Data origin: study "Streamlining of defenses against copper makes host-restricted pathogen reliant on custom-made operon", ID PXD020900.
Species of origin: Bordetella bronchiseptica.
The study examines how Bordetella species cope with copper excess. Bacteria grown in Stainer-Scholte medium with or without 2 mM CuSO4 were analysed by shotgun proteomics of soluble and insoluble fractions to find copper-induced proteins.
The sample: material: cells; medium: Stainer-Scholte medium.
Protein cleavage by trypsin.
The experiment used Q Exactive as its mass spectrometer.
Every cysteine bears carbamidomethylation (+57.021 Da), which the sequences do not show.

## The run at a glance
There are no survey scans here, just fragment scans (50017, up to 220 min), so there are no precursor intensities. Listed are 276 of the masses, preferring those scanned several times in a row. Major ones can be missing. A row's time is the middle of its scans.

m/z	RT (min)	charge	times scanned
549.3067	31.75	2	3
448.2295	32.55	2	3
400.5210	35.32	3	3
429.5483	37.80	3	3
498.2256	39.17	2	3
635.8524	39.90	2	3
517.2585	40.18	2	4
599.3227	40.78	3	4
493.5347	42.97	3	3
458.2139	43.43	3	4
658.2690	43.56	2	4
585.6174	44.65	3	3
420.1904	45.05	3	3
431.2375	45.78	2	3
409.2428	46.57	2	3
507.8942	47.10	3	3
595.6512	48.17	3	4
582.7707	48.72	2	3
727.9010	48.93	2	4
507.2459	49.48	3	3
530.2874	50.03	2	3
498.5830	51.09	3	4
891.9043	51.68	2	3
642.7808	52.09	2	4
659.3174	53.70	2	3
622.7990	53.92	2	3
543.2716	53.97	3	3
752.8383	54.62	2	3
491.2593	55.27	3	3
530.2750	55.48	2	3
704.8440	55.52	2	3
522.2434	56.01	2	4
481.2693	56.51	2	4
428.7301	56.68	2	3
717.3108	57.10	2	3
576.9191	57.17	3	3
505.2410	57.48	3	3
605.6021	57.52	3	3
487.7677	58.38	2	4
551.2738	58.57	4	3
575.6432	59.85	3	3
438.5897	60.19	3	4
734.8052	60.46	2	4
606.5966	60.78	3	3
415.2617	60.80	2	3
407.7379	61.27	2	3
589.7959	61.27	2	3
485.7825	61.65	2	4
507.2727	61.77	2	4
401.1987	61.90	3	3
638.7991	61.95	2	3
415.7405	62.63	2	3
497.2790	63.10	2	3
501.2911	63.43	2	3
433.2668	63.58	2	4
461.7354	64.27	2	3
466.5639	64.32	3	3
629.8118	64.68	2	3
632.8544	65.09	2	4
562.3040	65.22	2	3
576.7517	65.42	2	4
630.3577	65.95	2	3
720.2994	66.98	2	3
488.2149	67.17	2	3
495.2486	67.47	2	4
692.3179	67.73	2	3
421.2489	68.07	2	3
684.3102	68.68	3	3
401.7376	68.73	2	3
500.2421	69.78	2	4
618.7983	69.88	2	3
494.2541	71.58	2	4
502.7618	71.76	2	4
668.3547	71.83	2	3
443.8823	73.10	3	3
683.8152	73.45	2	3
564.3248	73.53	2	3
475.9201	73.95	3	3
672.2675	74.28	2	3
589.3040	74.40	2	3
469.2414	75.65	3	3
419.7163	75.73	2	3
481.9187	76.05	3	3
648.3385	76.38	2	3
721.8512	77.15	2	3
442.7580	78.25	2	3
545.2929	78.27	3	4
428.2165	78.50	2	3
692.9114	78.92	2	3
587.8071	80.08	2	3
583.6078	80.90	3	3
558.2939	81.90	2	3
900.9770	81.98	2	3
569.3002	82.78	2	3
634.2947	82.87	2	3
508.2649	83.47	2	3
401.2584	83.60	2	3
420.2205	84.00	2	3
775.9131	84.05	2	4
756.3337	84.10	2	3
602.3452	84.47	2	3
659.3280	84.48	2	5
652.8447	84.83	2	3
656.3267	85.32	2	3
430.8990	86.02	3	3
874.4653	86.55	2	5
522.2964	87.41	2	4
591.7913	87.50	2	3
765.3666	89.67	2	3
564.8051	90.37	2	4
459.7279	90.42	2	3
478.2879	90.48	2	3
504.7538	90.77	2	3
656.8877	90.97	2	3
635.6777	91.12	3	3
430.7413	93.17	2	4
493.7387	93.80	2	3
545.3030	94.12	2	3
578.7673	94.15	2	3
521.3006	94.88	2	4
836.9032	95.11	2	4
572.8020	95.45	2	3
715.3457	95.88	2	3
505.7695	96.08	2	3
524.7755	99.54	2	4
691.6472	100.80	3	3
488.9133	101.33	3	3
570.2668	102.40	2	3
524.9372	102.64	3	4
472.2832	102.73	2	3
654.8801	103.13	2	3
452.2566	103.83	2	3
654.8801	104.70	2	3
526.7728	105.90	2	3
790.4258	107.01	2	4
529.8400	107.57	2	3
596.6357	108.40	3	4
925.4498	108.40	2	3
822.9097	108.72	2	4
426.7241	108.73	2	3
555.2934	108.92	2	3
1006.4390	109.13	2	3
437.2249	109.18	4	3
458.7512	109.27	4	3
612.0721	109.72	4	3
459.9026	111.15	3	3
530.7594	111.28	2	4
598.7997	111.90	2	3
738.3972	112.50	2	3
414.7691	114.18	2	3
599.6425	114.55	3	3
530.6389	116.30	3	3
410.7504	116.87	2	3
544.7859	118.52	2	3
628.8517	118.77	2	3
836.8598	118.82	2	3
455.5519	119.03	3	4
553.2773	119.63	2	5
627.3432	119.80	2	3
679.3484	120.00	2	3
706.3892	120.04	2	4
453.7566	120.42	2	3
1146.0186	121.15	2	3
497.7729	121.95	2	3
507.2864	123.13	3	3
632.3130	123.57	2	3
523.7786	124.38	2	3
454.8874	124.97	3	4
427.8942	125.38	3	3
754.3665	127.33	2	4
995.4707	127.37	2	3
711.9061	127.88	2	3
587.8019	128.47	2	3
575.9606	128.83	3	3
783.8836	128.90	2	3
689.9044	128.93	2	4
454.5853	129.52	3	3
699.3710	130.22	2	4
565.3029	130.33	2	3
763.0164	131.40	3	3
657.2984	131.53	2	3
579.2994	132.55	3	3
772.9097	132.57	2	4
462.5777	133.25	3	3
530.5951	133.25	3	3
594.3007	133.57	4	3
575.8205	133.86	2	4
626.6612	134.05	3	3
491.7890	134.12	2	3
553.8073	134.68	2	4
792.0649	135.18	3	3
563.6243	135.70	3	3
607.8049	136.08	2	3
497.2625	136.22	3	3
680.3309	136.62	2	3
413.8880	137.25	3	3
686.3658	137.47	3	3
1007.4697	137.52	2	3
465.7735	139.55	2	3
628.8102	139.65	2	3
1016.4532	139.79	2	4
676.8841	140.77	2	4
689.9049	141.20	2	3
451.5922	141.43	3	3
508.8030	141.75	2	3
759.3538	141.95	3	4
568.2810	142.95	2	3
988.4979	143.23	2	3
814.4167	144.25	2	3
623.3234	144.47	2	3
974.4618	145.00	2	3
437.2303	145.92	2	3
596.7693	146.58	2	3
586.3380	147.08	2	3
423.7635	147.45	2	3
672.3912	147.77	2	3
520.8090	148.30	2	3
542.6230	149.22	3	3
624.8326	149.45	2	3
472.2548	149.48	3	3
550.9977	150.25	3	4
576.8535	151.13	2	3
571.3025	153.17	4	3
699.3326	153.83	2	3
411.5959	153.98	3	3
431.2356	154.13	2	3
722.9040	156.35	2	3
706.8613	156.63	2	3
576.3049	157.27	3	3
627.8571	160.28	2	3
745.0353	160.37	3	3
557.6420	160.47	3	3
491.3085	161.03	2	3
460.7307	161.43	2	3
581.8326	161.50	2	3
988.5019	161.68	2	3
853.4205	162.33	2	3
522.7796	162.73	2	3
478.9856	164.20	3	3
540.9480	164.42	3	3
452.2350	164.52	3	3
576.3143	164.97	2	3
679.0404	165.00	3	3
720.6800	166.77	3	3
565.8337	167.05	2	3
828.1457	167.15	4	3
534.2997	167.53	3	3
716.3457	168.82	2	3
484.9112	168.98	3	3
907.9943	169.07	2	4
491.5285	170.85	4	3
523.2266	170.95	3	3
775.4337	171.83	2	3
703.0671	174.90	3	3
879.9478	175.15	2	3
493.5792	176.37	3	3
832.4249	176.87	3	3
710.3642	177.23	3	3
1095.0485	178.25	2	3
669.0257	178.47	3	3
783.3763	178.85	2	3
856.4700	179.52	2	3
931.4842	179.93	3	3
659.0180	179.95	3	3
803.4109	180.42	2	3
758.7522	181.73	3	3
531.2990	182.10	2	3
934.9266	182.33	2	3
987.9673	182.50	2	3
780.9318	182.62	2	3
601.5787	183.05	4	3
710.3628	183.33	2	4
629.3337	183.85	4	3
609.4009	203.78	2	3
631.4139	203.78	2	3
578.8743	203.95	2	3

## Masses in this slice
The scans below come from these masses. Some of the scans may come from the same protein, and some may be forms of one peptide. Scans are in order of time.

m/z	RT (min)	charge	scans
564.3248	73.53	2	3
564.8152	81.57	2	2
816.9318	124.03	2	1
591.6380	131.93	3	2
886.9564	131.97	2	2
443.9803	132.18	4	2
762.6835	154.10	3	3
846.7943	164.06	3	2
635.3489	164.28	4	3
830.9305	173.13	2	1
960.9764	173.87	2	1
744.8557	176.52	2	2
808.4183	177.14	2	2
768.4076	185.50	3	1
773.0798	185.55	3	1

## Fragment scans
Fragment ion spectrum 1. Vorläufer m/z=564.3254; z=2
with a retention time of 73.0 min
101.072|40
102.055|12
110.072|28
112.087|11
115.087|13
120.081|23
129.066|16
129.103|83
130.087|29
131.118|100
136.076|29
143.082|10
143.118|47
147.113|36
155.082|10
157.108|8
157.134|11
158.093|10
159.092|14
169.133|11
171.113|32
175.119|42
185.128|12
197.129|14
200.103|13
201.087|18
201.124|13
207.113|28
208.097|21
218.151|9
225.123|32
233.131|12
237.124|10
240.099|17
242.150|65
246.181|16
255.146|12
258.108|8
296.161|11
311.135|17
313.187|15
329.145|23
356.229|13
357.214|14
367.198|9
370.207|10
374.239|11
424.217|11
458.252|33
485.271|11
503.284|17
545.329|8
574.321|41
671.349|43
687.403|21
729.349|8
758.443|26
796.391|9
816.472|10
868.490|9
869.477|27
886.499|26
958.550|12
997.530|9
Proposed peptide: LQQALAEQVK
Certainty: 0.99
Fragment annotation: [(101.072, "immonium Q"), (102.055, "immonium E"), (129.103, "y1-H2O"), (130.087, "y1-NH3"), (147.113, "y1"), (225.123, "b2-NH3"), (242.150, "b2"), (246.181, "y2"), (311.135, "int AEQ-H2O"), (313.187, "int QAL"), (329.145, "int AEQ"), (356.229, "y3-H2O"), (357.214, "y3-NH3"), (370.207, "b3"), (374.239, "y3"), (424.217, "b4-NH3"), (485.271, "y4-H2O"), (503.284, "y4"), (574.321, "y5"), (687.403, "y6"), (758.443, "y7"), (868.490, "y8-H2O"), (869.477, "y8-NH3"), (886.499, "y8"), (997.530, "y9-NH3")]

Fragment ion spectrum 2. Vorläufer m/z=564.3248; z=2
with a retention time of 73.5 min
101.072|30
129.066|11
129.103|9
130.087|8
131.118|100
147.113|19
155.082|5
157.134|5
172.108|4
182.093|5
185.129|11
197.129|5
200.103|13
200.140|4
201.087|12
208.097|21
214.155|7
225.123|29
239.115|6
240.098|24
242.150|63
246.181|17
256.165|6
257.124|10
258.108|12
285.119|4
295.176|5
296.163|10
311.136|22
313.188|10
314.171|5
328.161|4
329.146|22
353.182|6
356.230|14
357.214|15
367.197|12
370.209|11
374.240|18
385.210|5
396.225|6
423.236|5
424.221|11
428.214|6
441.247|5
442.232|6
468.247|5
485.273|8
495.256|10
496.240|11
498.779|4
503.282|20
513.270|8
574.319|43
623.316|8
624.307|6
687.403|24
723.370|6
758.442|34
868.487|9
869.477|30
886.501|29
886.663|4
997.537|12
Same precursor as scan 1. Recurring here: that scan's y1, y2, y3, y4, y5, y6, y7 and y8.
Proposed peptide: LQQALAEQVK
Certainty: 0.99
Fragment annotation: [(101.072, "immonium Q"), (129.103, "y1-H2O"), (130.087, "y1-NH3"), (147.113, "y1"), (157.134, "int AL-CO"), (172.108, "int QA-CO"), (185.129, "int AL"), (200.103, "int QA"), (201.087, "int AE"), (214.155, "a2"), (225.123, "b2-NH3"), (240.098, "int EQ-H2O"), (242.150, "b2"), (246.181, "y2"), (256.165, "int ALA"), (257.124, "int QQ"), (258.108, "int EQ"), (296.163, "int LAE-H2O"), (311.136, "int AEQ-H2O"), (313.188, "int QAL"), (314.171, "int LAE"), (328.161, "int QQA"), (329.146, "int AEQ"), (353.182, "b3-NH3"), (356.230, "y3-H2O"), (357.214, "y3-NH3"), (370.209, "b3"), (374.240, "y3"), (385.210, "int ALAE"), (423.236, "b4-H2O"), (424.221, "b4-NH3"), (428.214, "int AEQV"), (441.247, "b4"), (442.232, "int LAEQ"), (485.273, "y4-H2O"), (498.779, "y9-H2O++"), (503.282, "y4"), (574.319, "y5"), (687.403, "y6"), (758.442, "y7"), (868.487, "y8-H2O"), (869.477, "y8-NH3"), (886.501, "y8"), (997.537, "y9-NH3")]

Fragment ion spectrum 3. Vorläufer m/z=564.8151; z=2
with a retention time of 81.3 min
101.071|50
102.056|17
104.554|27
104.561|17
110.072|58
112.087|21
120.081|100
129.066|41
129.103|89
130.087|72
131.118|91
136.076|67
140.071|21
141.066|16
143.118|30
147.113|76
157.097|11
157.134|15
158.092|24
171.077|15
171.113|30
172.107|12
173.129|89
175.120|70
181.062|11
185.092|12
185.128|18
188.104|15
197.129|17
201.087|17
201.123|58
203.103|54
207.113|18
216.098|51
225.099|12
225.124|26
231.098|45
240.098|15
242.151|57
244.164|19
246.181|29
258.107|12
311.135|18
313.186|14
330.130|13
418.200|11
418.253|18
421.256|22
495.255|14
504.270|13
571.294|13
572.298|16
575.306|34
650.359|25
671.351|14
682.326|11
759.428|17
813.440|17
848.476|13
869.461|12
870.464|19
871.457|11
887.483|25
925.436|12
Relative to scan 1, the neutral mass is about 0.98 Da heavier. Shared peaks include that scan's b2, y1 and y2. Moved by the same mass: that scan's y4 to 504.270, y5 to 575.306, y7 to 759.428, y8 to 887.483.
Proposed peptide: LQQALAEQ[+0.9840]VK
Certainty: 0.98
Fragment annotation: [(101.071, "immonium Q"), (102.056, "immonium E"), (129.103, "y1-H2O"), (130.087, "y1-NH3"), (147.113, "y1"), (225.124, "b2-NH3"), (242.151, "b2"), (246.181, "y2"), (313.186, "int QAL"), (330.130, "int AEQ[+0.9840]"), (504.270, "y4"), (575.306, "y5"), (671.351, "y6-NH3"), (759.428, "y7"), (869.461, "y8-H2O"), (870.464, "y8-NH3"), (887.483, "y8")]

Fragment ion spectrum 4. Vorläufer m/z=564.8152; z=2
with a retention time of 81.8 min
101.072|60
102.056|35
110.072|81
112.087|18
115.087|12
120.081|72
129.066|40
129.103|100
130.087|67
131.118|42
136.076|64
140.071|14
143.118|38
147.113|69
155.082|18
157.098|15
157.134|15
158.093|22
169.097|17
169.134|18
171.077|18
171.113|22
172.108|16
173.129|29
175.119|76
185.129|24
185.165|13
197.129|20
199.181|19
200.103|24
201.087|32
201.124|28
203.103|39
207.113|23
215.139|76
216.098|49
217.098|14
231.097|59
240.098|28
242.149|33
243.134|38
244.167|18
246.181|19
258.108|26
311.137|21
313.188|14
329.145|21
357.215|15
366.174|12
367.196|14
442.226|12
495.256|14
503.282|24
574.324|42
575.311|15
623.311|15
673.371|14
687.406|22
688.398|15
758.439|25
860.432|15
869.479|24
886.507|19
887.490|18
Against scan 1, the neutral mass is about 0.98 Da heavier. Shared peaks include scan 1's y1, y2, y4, y5, y6, y7 and y8. Shifted by that mass: that scan's b2 to 243.134.
Proposed peptide: LQ[+0.9840]QALAEQVK
Certainty: 0.95
Fragment annotation: [(101.072, "immonium Q"), (102.056, "immonium E"), (129.103, "y1-H2O"), (130.087, "y1-NH3"), (147.113, "y1"), (215.139, "a2"), (243.134, "b2"), (246.181, "y2"), (313.188, "int QAL"), (329.145, "int Q[+0.9840]QA"), (357.215, "y3-NH3"), (442.226, "b4"), (503.282, "y4"), (574.324, "y5"), (687.406, "y6"), (758.439, "y7"), (869.479, "y8-NH3"), (886.507, "y8")]

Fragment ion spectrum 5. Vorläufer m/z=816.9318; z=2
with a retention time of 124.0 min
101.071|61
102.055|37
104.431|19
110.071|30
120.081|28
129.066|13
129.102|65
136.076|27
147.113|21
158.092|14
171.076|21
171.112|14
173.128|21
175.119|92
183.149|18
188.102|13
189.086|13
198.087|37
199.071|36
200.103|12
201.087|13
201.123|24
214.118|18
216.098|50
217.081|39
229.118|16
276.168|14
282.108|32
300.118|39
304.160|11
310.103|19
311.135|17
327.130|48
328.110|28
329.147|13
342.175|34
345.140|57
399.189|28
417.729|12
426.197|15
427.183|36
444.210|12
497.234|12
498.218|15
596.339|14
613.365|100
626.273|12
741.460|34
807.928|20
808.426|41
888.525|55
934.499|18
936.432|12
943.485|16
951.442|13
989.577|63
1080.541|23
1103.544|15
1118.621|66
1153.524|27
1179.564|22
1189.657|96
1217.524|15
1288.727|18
Proposed peptide: QSEVAETFKPLVER
Certainty: 0.99
Fragment annotation: [(101.071, "a1"), (102.055, "immonium E"), (120.081, "immonium F"), (158.092, "y1-NH3"), (171.112, "int VA"), (175.119, "y1"), (188.102, "a2"), (189.086, "int SE-CO"), (198.087, "b2-H2O"), (199.071, "b2-NH3"), (201.087, "int AE"), (201.123, "int EV-CO"), (216.098, "b2"), (217.081, "int SE"), (229.118, "int EV"), (276.168, "int FK"), (304.160, "y2"), (327.130, "b3-H2O"), (328.110, "b3-NH3"), (345.140, "b3"), (426.197, "b4-H2O"), (427.183, "b4-NH3"), (444.210, "b4"), (497.234, "b5-H2O"), (498.218, "b5-NH3"), (596.339, "y5-NH3"), (613.365, "y5"), (626.273, "b6-H2O"), (741.460, "y6"), (807.928, "prec-H2O++"), (808.426, "prec-NH3++"), (888.525, "y7"), (989.577, "y8"), (1118.621, "y9"), (1189.657, "y10"), (1288.727, "y11")]

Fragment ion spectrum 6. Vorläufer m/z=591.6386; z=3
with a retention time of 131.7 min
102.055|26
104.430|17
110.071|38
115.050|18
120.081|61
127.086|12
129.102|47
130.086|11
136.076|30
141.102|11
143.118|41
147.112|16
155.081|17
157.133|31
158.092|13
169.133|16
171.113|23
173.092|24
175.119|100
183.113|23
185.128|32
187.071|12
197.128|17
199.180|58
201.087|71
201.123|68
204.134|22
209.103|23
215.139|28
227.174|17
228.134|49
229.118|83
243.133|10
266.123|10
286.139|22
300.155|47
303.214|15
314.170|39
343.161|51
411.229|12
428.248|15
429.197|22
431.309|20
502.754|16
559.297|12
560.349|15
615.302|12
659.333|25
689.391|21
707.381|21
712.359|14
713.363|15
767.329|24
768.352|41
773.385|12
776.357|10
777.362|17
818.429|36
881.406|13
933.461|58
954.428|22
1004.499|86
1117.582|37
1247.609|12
Proposed peptide: GGLDLAELADEEEKKR
Certainty: 0.99
Fragment annotation: [(102.055, "immonium E"), (115.050, "b2"), (158.092, "y1-NH3"), (175.119, "y1"), (228.134, "b3"), (286.139, "int GLD"), (300.155, "int DLA"), (303.214, "y2"), (314.170, "int LAE"), (343.161, "b4"), (429.197, "int DLAE"), (431.309, "y3"), (502.754, "y8++"), (559.297, "y9++"), (560.349, "y4"), (615.302, "y10-NH3++"), (659.333, "y11++"), (689.391, "y5"), (773.385, "y13++"), (818.429, "y6"), (933.461, "y7"), (1004.499, "y8"), (1117.582, "y9")]

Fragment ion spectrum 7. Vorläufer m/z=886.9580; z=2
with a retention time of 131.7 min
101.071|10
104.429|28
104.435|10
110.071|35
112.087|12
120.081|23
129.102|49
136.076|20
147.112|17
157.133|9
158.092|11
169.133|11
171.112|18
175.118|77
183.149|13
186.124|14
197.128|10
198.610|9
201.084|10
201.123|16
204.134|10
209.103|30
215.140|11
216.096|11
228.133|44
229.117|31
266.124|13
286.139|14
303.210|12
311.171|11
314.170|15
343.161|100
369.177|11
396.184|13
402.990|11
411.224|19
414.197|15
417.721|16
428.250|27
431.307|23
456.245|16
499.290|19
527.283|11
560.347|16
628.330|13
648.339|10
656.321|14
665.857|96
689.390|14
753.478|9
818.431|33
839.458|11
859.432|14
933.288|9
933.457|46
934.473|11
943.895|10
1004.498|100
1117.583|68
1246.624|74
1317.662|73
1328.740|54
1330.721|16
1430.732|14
Same neutral mass as scan 6, at another charge and at about the same time. Recurring here: that scan's y2, y3, y4, y5, y6, y7, y8 and y9.
Proposed peptide: GGLDLAELADEEEKKR
Certainty: 0.99
Fragment annotation: [(112.087, "immonium R-NH3"), (158.092, "y1-NH3"), (171.112, "int GL"), (175.118, "y1"), (201.084, "int AE"), (201.123, "int LD-CO"), (228.133, "b3"), (229.117, "int LD"), (286.139, "int GLD"), (303.210, "y2"), (314.170, "int LAE"), (343.161, "b4"), (428.250, "a5"), (431.307, "y3"), (456.245, "b5"), (527.283, "b6"), (560.347, "y4"), (628.330, "a7"), (656.321, "b7"), (689.390, "y5"), (818.431, "y6"), (933.457, "y7"), (1004.498, "y8"), (1117.583, "y9"), (1246.624, "y10"), (1317.662, "y11"), (1430.732, "y12")]

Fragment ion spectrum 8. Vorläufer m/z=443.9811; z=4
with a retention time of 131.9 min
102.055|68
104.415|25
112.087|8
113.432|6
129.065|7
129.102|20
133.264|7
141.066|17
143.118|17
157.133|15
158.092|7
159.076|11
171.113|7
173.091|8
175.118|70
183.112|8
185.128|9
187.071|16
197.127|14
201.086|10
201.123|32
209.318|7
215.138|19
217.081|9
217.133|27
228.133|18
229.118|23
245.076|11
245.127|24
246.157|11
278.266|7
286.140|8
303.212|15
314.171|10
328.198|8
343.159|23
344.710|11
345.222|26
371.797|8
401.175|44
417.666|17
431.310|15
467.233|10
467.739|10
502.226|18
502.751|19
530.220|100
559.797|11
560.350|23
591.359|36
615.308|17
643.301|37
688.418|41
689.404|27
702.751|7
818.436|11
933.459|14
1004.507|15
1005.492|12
The same neutral mass as scan 6, at another charge and at about the same time. The peaks in common include scan 6's y1, y2, y3, y4, y6, y7, y8 and y8++.
Proposed peptide: GGLDLAELADEEEKKR
Certainty: 0.99
Fragment annotation: [(102.055, "immonium E"), (112.087, "immonium R-NH3"), (158.092, "y1-NH3"), (175.118, "y1"), (228.133, "b3"), (286.140, "int GLD"), (303.212, "y2"), (314.171, "int LAE"), (343.159, "b4"), (431.310, "y3"), (467.233, "y7++"), (467.739, "y7++ isotope"), (502.751, "y8++"), (560.350, "y4"), (615.308, "y10-NH3++"), (818.436, "y6"), (933.459, "y7"), (1004.507, "y8")]
Further peaks fit a co-eluting peptide: REDEIPFVVAR/3 at m/z 444.24, with y2 246.157, y3 345.222, b3 401.175, b4 530.220, y5 591.359, b5 643.301

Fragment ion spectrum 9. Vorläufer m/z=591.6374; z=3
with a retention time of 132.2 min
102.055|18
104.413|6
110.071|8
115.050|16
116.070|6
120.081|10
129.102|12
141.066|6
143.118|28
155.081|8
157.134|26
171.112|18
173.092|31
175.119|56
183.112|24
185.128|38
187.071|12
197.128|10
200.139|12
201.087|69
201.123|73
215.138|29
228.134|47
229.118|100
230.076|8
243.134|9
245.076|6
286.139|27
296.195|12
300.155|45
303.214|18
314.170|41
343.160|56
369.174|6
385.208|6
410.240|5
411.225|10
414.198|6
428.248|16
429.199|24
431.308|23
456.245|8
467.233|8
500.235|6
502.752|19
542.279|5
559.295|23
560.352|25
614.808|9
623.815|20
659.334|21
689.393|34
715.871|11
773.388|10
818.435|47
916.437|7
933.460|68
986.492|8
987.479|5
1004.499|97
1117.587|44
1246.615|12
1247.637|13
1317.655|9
Same precursor as scan 6. The peaks in common include scan 6's y6, y7, y8, y8++, y9, y9++, y11++ and y13++.
Proposed peptide: GGLDLAELADEEEKKR
Certainty: 0.99
Fragment annotation: [(102.055, "immonium E"), (115.050, "b2"), (143.118, "int GL-CO"), (157.134, "int LA-CO"), (171.112, "int GL"), (173.092, "int AE-CO"), (175.119, "y1"), (185.128, "int LA"), (187.071, "int AD"), (200.139, "a3"), (201.087, "int AE"), (201.123, "int LD-CO"), (215.138, "int EL-CO"), (228.134, "b3"), (229.118, "int LD"), (243.134, "int EL"), (245.076, "int DE"), (286.139, "int GLD"), (300.155, "int DLA"), (303.214, "y2"), (314.170, "int LAE"), (343.160, "b4"), (385.208, "int AELA"), (428.248, "a5"), (429.199, "int DLAE"), (431.308, "y3"), (456.245, "b5"), (467.233, "y7++"), (502.752, "y8++"), (559.295, "y9++"), (560.352, "y4"), (614.808, "y10-H2O++"), (623.815, "y10++"), (659.334, "y11++"), (689.393, "y5"), (715.871, "y12++"), (773.388, "y13++"), (818.435, "y6"), (916.437, "y7-NH3"), (933.460, "y7"), (986.492, "y8-H2O"), (987.479, "y8-NH3"), (1004.499, "y8"), (1117.587, "y9"), (1246.615, "y10"), (1317.655, "y11")]

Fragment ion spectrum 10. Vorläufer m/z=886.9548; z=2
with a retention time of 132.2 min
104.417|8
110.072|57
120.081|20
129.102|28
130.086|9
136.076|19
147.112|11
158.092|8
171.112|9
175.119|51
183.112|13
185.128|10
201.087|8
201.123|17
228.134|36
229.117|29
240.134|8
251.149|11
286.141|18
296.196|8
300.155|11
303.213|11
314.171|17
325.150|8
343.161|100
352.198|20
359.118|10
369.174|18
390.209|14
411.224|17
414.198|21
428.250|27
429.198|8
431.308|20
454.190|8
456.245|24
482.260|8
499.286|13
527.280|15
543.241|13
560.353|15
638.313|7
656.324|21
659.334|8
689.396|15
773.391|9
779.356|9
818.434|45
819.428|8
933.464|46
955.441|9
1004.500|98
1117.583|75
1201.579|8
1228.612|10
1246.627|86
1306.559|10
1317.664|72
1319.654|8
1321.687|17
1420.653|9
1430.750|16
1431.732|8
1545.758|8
Same neutral mass as scan 8, in a different charge state and at about the same time. Recurring here: scan 8's b4, y1, y2, y3, y4, y6, y7 and y8.
Proposed peptide: GGLDLAELADEEEKKR
Certainty: 0.99
Fragment annotation: [(158.092, "y1-NH3"), (171.112, "int GL"), (175.119, "y1"), (185.128, "int LA"), (201.087, "int AE"), (201.123, "int LD-CO"), (228.134, "b3"), (229.117, "int LD"), (286.141, "int GLD"), (300.155, "int DLA"), (303.213, "y2"), (314.171, "int LAE"), (325.150, "b4-H2O"), (343.161, "b4"), (428.250, "a5"), (429.198, "int DLAE"), (431.308, "y3"), (456.245, "b5"), (499.286, "a6"), (527.280, "b6"), (560.353, "y4"), (638.313, "b7-H2O"), (656.324, "b7"), (659.334, "y11++"), (689.396, "y5"), (773.391, "y13++"), (818.434, "y6"), (933.464, "y7"), (1004.500, "y8"), (1117.583, "y9"), (1228.612, "y10-H2O"), (1246.627, "y10"), (1317.664, "y11"), (1430.750, "y12")]

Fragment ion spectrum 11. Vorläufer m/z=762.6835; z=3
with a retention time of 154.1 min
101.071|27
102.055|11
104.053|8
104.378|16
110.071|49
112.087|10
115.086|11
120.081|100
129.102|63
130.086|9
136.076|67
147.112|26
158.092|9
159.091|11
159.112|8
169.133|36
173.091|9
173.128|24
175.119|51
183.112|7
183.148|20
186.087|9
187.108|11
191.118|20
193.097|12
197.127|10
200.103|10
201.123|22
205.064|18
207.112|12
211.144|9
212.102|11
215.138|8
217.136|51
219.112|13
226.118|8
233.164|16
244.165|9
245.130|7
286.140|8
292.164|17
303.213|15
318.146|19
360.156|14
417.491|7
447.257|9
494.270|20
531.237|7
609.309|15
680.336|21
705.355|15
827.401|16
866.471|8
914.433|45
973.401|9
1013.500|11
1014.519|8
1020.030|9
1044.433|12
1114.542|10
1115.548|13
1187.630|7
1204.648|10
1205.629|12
Proposed peptide: FASTHDGEQAQTVSFADYVGR
Certainty: 0.99
Fragment annotation: [(101.071, "immonium Q"), (102.055, "immonium E"), (110.071, "immonium H"), (112.087, "immonium R-NH3"), (120.081, "immonium F"), (136.076, "immonium Y"), (158.092, "y1-NH3"), (159.112, "int VS-CO"), (173.128, "int TV-CO"), (175.119, "y1"), (183.112, "int TV-H2O"), (187.108, "int VS"), (191.118, "a2"), (200.103, "int QA"), (201.123, "int TV"), (219.112, "b2"), (494.270, "y4"), (680.336, "y6"), (827.401, "y7"), (914.433, "y8"), (973.401, "b9"), (1013.500, "y9"), (1044.433, "b10"), (1114.542, "y10"), (1115.548, "y10 isotope")]

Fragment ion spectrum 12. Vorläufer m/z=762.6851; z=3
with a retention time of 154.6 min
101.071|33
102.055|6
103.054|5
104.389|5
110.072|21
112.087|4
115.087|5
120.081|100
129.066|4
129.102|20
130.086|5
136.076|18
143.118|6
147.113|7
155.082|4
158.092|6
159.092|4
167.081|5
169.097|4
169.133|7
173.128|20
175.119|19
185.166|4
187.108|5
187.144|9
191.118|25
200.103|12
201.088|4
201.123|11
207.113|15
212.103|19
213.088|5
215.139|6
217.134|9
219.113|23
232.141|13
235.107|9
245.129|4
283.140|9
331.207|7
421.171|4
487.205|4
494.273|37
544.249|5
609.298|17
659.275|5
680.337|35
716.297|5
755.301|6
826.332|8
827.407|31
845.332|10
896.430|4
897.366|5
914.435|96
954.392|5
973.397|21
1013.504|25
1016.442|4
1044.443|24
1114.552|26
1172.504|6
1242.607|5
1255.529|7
The same precursor as scan 11. Shared peaks include scan 11's b10, y1, y4, y6, y7, y8, y9 and y10.
Proposed peptide: FASTHDGEQAQTVSFADYVGR
Certainty: 0.99
Fragment annotation: [(101.071, "immonium Q"), (102.055, "immonium E"), (110.072, "immonium H"), (112.087, "immonium R-NH3"), (120.081, "immonium F"), (136.076, "immonium Y"), (158.092, "y1-NH3"), (169.097, "int VS-H2O"), (173.128, "int TV-CO"), (175.119, "y1"), (187.108, "int VS"), (191.118, "a2"), (200.103, "int QA"), (201.123, "int TV"), (207.113, "int SF-CO"), (219.113, "b2"), (232.141, "y2"), (235.107, "int SF"), (331.207, "y3"), (421.171, "int SFAD"), (487.205, "b9++"), (494.273, "y4"), (544.249, "b5"), (609.298, "y5"), (659.275, "b6"), (680.337, "y6"), (716.297, "b7"), (827.407, "y7"), (845.332, "b8"), (896.430, "y8-H2O"), (914.435, "y8"), (973.397, "b9"), (1013.504, "y9"), (1016.442, "a10"), (1044.443, "b10"), (1114.552, "y10"), (1172.504, "b11"), (1242.607, "y11"), (1255.529, "b12-H2O")]

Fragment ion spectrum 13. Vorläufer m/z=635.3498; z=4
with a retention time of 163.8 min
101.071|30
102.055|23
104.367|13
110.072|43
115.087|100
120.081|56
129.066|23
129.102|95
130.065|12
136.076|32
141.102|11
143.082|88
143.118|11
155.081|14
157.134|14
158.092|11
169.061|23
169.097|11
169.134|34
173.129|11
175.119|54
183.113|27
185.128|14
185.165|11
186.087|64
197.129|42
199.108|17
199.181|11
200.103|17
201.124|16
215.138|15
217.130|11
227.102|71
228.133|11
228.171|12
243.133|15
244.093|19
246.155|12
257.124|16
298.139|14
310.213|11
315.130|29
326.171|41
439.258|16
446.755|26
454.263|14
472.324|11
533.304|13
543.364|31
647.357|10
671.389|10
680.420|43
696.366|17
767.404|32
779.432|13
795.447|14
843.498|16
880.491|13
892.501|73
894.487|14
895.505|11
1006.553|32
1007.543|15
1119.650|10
Proposed peptide: AAGQEAPEVKPVLEINPDHALIAR
Certainty: 0.99
Fragment annotation: [(101.071, "immonium Q"), (102.055, "immonium E"), (110.072, "immonium H"), (115.087, "a2"), (143.082, "b2"), (158.092, "y1-NH3"), (175.119, "y1"), (200.103, "b3"), (246.155, "y2"), (257.124, "int AGQ"), (298.139, "int EAP"), (310.213, "int PVL"), (315.130, "int GQE"), (326.171, "int PEV"), (439.258, "int PVLE"), (446.755, "y8++"), (454.263, "int PEVK"), (472.324, "y4"), (543.364, "y5"), (647.357, "int PDHALI"), (680.420, "y6"), (795.447, "y7"), (843.498, "y15++"), (892.501, "y8"), (1006.553, "y9")]
Further peaks fit a co-eluting peptide: GADFLAYGSITR/2 at m/z 635.83, with b2 129.066, b3 244.093, y5 533.304, y6 696.366, y7 767.404, y8 880.491

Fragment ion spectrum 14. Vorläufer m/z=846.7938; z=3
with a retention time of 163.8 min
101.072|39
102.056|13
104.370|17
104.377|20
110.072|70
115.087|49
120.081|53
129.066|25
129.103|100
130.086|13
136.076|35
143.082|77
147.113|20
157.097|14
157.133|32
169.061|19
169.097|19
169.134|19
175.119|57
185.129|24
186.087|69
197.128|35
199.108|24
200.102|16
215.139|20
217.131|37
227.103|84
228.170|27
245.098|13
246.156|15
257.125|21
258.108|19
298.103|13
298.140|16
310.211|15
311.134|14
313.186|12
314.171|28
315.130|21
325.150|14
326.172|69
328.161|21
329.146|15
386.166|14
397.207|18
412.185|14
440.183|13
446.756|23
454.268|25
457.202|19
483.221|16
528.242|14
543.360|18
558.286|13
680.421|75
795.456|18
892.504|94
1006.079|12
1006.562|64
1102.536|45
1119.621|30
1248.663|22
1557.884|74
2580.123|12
The same neutral mass as scan 13, in a different charge state and at about the same time. Recurring here: scan 13's y1, y2, y5, y6, y7, y8, y8++ and y9.
Proposed peptide: AAGQEAPEVKPVLEINPDHALIAR
Certainty: 0.99
Fragment annotation: [(101.072, "immonium Q"), (102.056, "immonium E"), (110.072, "immonium H"), (115.087, "a2"), (129.066, "int AG"), (143.082, "b2"), (157.133, "int AL-CO"), (169.097, "int AP"), (169.134, "int PV-CO"), (175.119, "y1"), (185.129, "int AL"), (186.087, "int GQ"), (197.128, "int PV"), (199.108, "int PE-CO"), (200.102, "b3"), (227.103, "int PE"), (228.170, "int VK"), (246.156, "y2"), (257.125, "int AGQ"), (258.108, "int QE"), (298.140, "int EAP"), (310.211, "int PVL"), (311.134, "b4-NH3"), (315.130, "int GQE"), (326.172, "int PEV"), (328.161, "b4"), (329.146, "int QEA"), (386.166, "int AGQE"), (397.207, "int APEV"), (440.183, "b5-NH3"), (446.756, "y8++"), (454.268, "int PEVK"), (457.202, "b5"), (528.242, "b6"), (543.360, "y5"), (680.421, "y6"), (795.456, "y7"), (892.504, "y8"), (1006.079, "y18++"), (1006.562, "y9"), (1119.621, "y10"), (1248.663, "y11"), (1557.884, "y14")]

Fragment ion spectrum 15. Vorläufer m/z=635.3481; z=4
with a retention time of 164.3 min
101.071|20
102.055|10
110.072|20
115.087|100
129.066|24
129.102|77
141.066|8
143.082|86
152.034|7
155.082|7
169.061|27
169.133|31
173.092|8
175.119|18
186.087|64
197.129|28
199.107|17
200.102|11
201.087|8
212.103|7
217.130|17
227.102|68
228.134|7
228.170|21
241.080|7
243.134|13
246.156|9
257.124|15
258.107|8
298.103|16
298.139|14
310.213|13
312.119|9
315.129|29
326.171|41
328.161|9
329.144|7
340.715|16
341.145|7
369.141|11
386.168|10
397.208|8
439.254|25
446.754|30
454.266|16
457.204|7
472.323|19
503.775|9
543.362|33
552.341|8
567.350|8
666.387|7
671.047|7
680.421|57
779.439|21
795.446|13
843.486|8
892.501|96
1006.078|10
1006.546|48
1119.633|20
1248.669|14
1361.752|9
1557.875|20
Same neutral mass as scan 14, in a different charge state and at about the same time. Recurring here: that scan's y7, y8, y8++, y9, y10, y11, y14 and y18++.
Proposed peptide: AAGQEAPEVKPVLEINPDHALIAR
Certainty: 0.99
Fragment annotation: [(101.071, "immonium Q"), (102.055, "immonium E"), (110.072, "immonium H"), (115.087, "a2"), (129.066, "int AG"), (143.082, "b2"), (169.133, "int PV-CO"), (173.092, "int EA-CO"), (175.119, "y1"), (186.087, "int GQ"), (197.129, "int PV"), (199.107, "int PE-CO"), (200.102, "b3"), (201.087, "int EA"), (212.103, "int NP"), (227.102, "int PE"), (228.134, "int IN"), (228.170, "int VK"), (243.134, "int LE"), (246.156, "y2"), (257.124, "int AGQ"), (258.107, "int QE"), (298.139, "int EAP"), (310.213, "int PVL"), (315.129, "int GQE"), (326.171, "int PEV"), (328.161, "b4"), (329.144, "int QEA"), (340.715, "y6++"), (386.168, "int AGQE"), (397.208, "int APEV"), (439.254, "int PVLE"), (446.754, "y8++"), (454.266, "int PEVK"), (457.204, "b5"), (472.323, "y4"), (503.775, "y9++"), (543.362, "y5"), (552.341, "int PVLEI"), (671.047, "y18+++"), (680.421, "y6"), (779.439, "y14++"), (795.446, "y7"), (843.486, "y15++"), (892.501, "y8"), (1006.078, "y18++"), (1006.546, "y9"), (1119.633, "y10"), (1248.669, "y11"), (1361.752, "y12"), (1557.875, "y14")]

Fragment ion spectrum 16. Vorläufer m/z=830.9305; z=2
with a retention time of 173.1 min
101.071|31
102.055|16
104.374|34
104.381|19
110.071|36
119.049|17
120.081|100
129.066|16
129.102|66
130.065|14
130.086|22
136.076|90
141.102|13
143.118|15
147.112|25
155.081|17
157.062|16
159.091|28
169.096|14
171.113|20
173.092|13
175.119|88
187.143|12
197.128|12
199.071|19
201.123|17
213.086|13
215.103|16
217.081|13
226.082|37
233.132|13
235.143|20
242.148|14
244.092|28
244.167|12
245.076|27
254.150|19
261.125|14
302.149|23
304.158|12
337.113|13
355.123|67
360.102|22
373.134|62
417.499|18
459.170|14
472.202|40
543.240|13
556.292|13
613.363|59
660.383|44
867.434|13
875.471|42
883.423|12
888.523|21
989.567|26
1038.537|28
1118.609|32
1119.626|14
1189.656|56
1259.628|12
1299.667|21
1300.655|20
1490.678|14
Compared with scan 5, the neutral mass is about 28.00 Da heavier. Recurring here: scan 5's y1, y2, y5, y7, y8, y9 and y10. Shifted by that mass: scan 5's b2 to 244.092, b3 to 373.134, b4 to 472.202.
Proposed peptide: [+27.9949]-QSEVAETFKPLVER
Certainty: 0.90
Fragment annotation: [(101.071, "immonium Q"), (102.055, "immonium E"), (120.081, "immonium F"), (129.066, "a1"), (157.062, "b1"), (175.119, "y1"), (226.082, "b2-H2O"), (244.092, "b2"), (304.158, "y2"), (355.123, "b3-H2O"), (373.134, "b3"), (472.202, "b4"), (543.240, "b5"), (613.363, "y5"), (888.523, "y7"), (989.567, "y8"), (1118.609, "y9"), (1189.656, "y10")]

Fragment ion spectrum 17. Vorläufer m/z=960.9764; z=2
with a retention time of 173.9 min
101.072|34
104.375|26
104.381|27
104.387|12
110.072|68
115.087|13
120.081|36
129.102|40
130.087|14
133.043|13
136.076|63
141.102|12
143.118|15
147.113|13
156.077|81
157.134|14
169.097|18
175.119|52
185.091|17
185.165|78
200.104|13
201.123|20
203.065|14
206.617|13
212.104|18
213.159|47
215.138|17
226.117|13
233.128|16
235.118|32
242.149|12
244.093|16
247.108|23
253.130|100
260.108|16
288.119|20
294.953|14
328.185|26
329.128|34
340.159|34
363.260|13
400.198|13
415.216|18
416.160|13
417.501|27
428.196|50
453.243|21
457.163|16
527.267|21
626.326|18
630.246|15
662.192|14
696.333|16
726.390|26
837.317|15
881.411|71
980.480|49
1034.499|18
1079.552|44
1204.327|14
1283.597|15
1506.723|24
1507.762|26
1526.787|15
Proposed peptide: LVDSPACVVVGQNELSPH
Certainty: 0.99
Fragment annotation: [(101.072, "immonium Q"), (110.072, "immonium H"), (133.043, "immonium C(cam)"), (156.077, "y1"), (185.165, "a2"), (213.159, "b2"), (235.118, "y2-H2O"), (253.130, "y2"), (328.185, "b3"), (329.128, "int PAC"), (340.159, "y3"), (415.216, "b4"), (416.160, "int SPAC"), (428.196, "int PACV"), (453.243, "y4"), (527.267, "int PACVV"), (696.333, "y6"), (881.411, "y8"), (980.480, "y9"), (1079.552, "y10"), (1506.723, "y14")]

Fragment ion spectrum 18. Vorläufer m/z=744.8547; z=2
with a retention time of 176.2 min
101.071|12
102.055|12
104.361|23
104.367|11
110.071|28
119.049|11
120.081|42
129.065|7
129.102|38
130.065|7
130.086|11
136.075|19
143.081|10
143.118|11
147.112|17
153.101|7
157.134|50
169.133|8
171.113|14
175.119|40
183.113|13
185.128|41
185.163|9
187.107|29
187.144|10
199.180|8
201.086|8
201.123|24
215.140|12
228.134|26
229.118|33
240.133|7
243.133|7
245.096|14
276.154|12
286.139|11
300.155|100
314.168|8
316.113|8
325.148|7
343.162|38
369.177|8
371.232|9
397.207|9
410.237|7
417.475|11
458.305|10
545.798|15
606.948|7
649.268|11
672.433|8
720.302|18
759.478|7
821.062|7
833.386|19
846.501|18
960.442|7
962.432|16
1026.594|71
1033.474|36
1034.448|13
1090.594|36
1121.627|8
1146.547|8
Compared with scan 9, this peptide measures about 284.20 Da lighter. The peaks in common include that scan's b3 and b4. Moved by the same mass: that scan's y3 to 147.112 (y1 here), y4 to 276.154 (y2 here), y7 to 649.268 (y5 here), y8 to 720.302 (y6 here), y9 to 833.386 (y7 here).
Proposed peptide: GGLDLAELADEEEK
Certainty: 0.99
Fragment annotation: [(102.055, "immonium E"), (129.102, "y1-H2O"), (130.086, "y1-NH3"), (147.112, "y1"), (228.134, "b3"), (276.154, "y2"), (325.148, "b4-H2O"), (343.162, "b4"), (649.268, "y5"), (720.302, "y6"), (833.386, "y7"), (962.432, "y8"), (1033.474, "y9"), (1146.547, "y10")]

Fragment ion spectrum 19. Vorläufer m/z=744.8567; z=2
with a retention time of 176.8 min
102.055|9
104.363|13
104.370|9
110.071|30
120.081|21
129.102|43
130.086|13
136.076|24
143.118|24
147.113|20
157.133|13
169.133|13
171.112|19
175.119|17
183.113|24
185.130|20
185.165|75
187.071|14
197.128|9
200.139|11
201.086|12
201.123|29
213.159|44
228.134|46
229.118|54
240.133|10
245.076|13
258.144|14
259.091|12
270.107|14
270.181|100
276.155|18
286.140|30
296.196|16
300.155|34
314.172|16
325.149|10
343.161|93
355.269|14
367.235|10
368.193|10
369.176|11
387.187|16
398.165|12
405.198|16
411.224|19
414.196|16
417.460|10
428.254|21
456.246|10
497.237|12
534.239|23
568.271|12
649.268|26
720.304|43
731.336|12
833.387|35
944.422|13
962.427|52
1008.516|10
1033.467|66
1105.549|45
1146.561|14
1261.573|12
Same precursor as scan 18. Recurring here: that scan's y1, y2, y5, y6, y7, y8, y9 and y10.
Proposed peptide: GGLDLAELADEEEK
Certainty: 0.99
Fragment annotation: [(102.055, "immonium E"), (129.102, "y1-H2O"), (130.086, "y1-NH3"), (147.113, "y1"), (200.139, "a3"), (228.134, "b3"), (258.144, "y2-H2O"), (276.155, "y2"), (286.140, "int GLD"), (300.155, "int DLA"), (314.172, "int LAE"), (325.149, "b4-H2O"), (343.161, "b4"), (387.187, "y3-H2O"), (405.198, "y3"), (456.246, "b5"), (534.239, "y4"), (649.268, "y5"), (720.304, "y6"), (833.387, "y7"), (944.422, "y8-H2O"), (962.427, "y8"), (1033.467, "y9"), (1146.561, "y10"), (1261.573, "y11")]

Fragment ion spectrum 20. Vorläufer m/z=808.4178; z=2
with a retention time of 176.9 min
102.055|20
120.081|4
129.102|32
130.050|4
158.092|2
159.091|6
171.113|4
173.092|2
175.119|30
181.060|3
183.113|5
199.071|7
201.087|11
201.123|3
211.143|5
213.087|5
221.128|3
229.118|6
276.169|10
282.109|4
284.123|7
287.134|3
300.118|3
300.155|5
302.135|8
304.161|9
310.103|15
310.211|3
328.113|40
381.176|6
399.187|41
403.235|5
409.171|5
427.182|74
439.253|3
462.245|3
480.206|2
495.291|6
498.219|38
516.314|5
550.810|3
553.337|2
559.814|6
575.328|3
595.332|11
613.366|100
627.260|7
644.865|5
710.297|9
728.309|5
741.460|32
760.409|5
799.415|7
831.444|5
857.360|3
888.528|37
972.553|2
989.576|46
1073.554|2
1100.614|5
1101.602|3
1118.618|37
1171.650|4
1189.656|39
Relative to scan 5, the neutral mass is about 17.03 Da lighter. The peaks in common include that scan's y1, y2, y5, y6, y7, y8, y9 and y10. Moved by the same mass: that scan's b2 to 199.071, b3 to 328.113, b4 to 427.182.
Proposed peptide: [-17.0265]-QSEVAETFKPLVER
Certainty: 0.99
Fragment annotation: [(102.055, "immonium E"), (120.081, "immonium F"), (158.092, "y1-NH3"), (171.113, "int VA"), (173.092, "int AE-CO"), (175.119, "y1"), (181.060, "b2-H2O"), (199.071, "b2"), (201.087, "int AE"), (201.123, "int EV-CO"), (211.143, "int PL"), (229.118, "int EV"), (276.169, "int FK"), (284.123, "int AET-H2O"), (287.134, "y2-NH3"), (300.118, "a3"), (300.155, "int EVA"), (302.135, "int AET"), (304.161, "y2"), (310.103, "b3-H2O"), (310.211, "int PLV"), (328.113, "b3"), (399.187, "a4"), (409.171, "b4-H2O"), (427.182, "b4"), (439.253, "int PLVE"), (480.206, "b5-H2O"), (495.291, "y8++"), (498.219, "b5"), (516.314, "y4"), (550.810, "y9-H2O++"), (559.814, "y9++"), (595.332, "y10++"), (613.366, "y5"), (627.260, "b6"), (644.865, "y11++"), (710.297, "b7-H2O"), (728.309, "b7"), (741.460, "y6"), (799.415, "prec-H2O++"), (857.360, "b8-H2O"), (888.528, "y7"), (972.553, "y8-NH3"), (989.576, "y8"), (1100.614, "y9-H2O"), (1101.602, "y9-NH3"), (1118.618, "y9"), (1171.650, "y10-H2O"), (1189.656, "y10")]

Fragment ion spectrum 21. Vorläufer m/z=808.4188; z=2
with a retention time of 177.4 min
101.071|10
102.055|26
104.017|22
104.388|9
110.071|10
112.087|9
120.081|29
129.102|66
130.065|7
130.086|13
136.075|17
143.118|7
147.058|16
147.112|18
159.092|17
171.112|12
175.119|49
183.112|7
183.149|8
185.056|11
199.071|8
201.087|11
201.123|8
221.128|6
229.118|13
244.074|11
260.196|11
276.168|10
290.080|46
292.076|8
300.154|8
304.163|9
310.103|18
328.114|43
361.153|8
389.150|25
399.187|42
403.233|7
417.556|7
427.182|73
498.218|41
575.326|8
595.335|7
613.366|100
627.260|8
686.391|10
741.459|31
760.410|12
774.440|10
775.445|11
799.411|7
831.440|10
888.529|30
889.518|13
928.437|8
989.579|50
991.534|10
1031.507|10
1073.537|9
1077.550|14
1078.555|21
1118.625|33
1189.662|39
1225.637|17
The same precursor as scan 20. Shared peaks include scan 20's y2, y5, y6, y7, y8, y9, y10 and y10++.
Proposed peptide: [-17.0265]-QSEVAETFKPLVER
Certainty: 0.99
Fragment annotation: [(101.071, "immonium Q"), (102.055, "immonium E"), (112.087, "immonium R-NH3"), (120.081, "immonium F"), (143.118, "int VA-CO"), (171.112, "int VA"), (175.119, "y1"), (199.071, "b2"), (201.087, "int AE"), (201.123, "int EV-CO"), (229.118, "int EV"), (276.168, "int FK"), (300.154, "int EVA"), (304.163, "y2"), (310.103, "b3-H2O"), (328.114, "b3"), (399.187, "a4"), (403.233, "y3"), (427.182, "b4"), (498.218, "b5"), (595.335, "y10++"), (613.366, "y5"), (627.260, "b6"), (741.459, "y6"), (799.411, "prec-H2O++"), (888.529, "y7"), (989.579, "y8"), (1118.625, "y9"), (1189.662, "y10")]

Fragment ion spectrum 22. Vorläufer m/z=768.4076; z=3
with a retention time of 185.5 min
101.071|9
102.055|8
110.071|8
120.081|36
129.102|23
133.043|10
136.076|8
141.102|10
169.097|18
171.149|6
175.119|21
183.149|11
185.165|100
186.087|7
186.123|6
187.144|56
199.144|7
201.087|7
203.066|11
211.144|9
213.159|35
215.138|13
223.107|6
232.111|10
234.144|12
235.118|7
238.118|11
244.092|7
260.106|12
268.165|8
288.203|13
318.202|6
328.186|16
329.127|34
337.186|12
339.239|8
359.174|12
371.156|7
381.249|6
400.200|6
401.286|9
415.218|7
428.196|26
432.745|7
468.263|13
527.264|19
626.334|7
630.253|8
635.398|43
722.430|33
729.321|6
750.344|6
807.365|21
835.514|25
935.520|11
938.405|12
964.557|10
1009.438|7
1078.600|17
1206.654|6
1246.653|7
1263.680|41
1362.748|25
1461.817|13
Against scan 17, this peptide measures about 382.26 Da heavier. Recurring here: scan 17's b2, b3 and b4. Shifted by that mass: scan 17's y2 to 635.398 (y5 here), y3 to 722.430 (y6 here), y4 to 835.514 (y7 here), y6 to 1078.600 (y9 here), y8 to 1263.680 (y11 here).
Proposed peptide: LVDSPACVVVGQNELSPHLLR
Certainty: 0.99
Fragment annotation: [(101.071, "immonium Q"), (102.055, "immonium E"), (110.071, "immonium H"), (133.043, "immonium C(cam)"), (141.102, "int PA-CO"), (169.097, "int PA"), (171.149, "int VV-CO"), (175.119, "y1"), (185.165, "a2"), (186.087, "int GQ"), (199.144, "int VV"), (203.066, "int DS"), (213.159, "b2"), (232.111, "int CV-CO"), (235.118, "int PH"), (244.092, "int NE"), (260.106, "int CV"), (288.203, "y2"), (318.202, "y5++"), (328.186, "b3"), (329.127, "int PAC"), (359.174, "int CVV"), (371.156, "int DSPA"), (401.286, "y3"), (415.218, "b4"), (428.196, "int PACV"), (527.264, "int PACVV"), (626.334, "int PACVVV"), (635.398, "y5"), (722.430, "y6"), (835.514, "y7"), (964.557, "y8"), (1078.600, "y9"), (1206.654, "y10"), (1246.653, "y11-NH3"), (1263.680, "y11"), (1362.748, "y12"), (1461.817, "y13")]
Further peaks fit a co-eluting peptide: TIPLKPAVEEAFAMGGCEAVSK/3 at m/z 769.05, with b2 215.138, y2 234.144, y7 750.344, y8 807.365, y9 938.405, y10 1009.438

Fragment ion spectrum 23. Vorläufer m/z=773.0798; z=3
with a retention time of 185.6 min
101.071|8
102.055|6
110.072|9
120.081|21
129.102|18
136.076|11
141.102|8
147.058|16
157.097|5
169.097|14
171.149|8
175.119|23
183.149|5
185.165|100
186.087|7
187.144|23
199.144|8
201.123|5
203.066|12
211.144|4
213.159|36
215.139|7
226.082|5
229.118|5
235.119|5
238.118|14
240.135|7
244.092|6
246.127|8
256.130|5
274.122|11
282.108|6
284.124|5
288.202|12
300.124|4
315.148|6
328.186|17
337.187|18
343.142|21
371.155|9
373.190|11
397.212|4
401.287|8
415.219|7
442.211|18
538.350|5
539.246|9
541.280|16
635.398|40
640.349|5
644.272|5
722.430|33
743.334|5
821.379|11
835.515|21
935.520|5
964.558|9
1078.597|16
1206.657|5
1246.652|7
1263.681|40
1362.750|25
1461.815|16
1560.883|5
Proposed peptide: no reliable match

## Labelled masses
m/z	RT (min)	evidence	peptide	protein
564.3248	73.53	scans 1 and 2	LQQALAEQVK	htpG
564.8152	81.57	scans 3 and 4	LQQALAEQ[+0.9840]VK	htpG
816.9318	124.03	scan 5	QSEVAETFKPLVER	htpG
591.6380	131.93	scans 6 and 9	GGLDLAELADEEEKKR	htpG
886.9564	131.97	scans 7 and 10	GGLDLAELADEEEKKR	htpG
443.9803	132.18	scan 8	GGLDLAELADEEEKKR	htpG
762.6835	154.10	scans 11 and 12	FASTHDGEQAQTVSFADYVGR	htpG
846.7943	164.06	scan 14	AAGQEAPEVKPVLEINPDHALIAR	htpG
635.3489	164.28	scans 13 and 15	AAGQEAPEVKPVLEINPDHALIAR	htpG
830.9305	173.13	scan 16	[+27.9949]-QSEVAETFKPLVER	htpG
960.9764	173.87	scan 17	LVDSPACVVVGQNELSPH	htpG
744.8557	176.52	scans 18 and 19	GGLDLAELADEEEK	htpG
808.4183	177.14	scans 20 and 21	[-17.0265]-QSEVAETFKPLVER	htpG
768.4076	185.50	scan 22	LVDSPACVVVGQNELSPHLLR	htpG
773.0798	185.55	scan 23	unknown	-

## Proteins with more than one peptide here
- Scans 1, 2, 3, 4, 5, 6, 7, 8, 9, 10, 11, 12, 13, 14, 15, 16, 17, 18, 19, 20, 21 and 22: 8 peptides of Chaperone protein HtpG (htpG, Q7WQ31). These scans cover residues 412-432, 496-535, 543-563 and 567-590 of its 635 residues.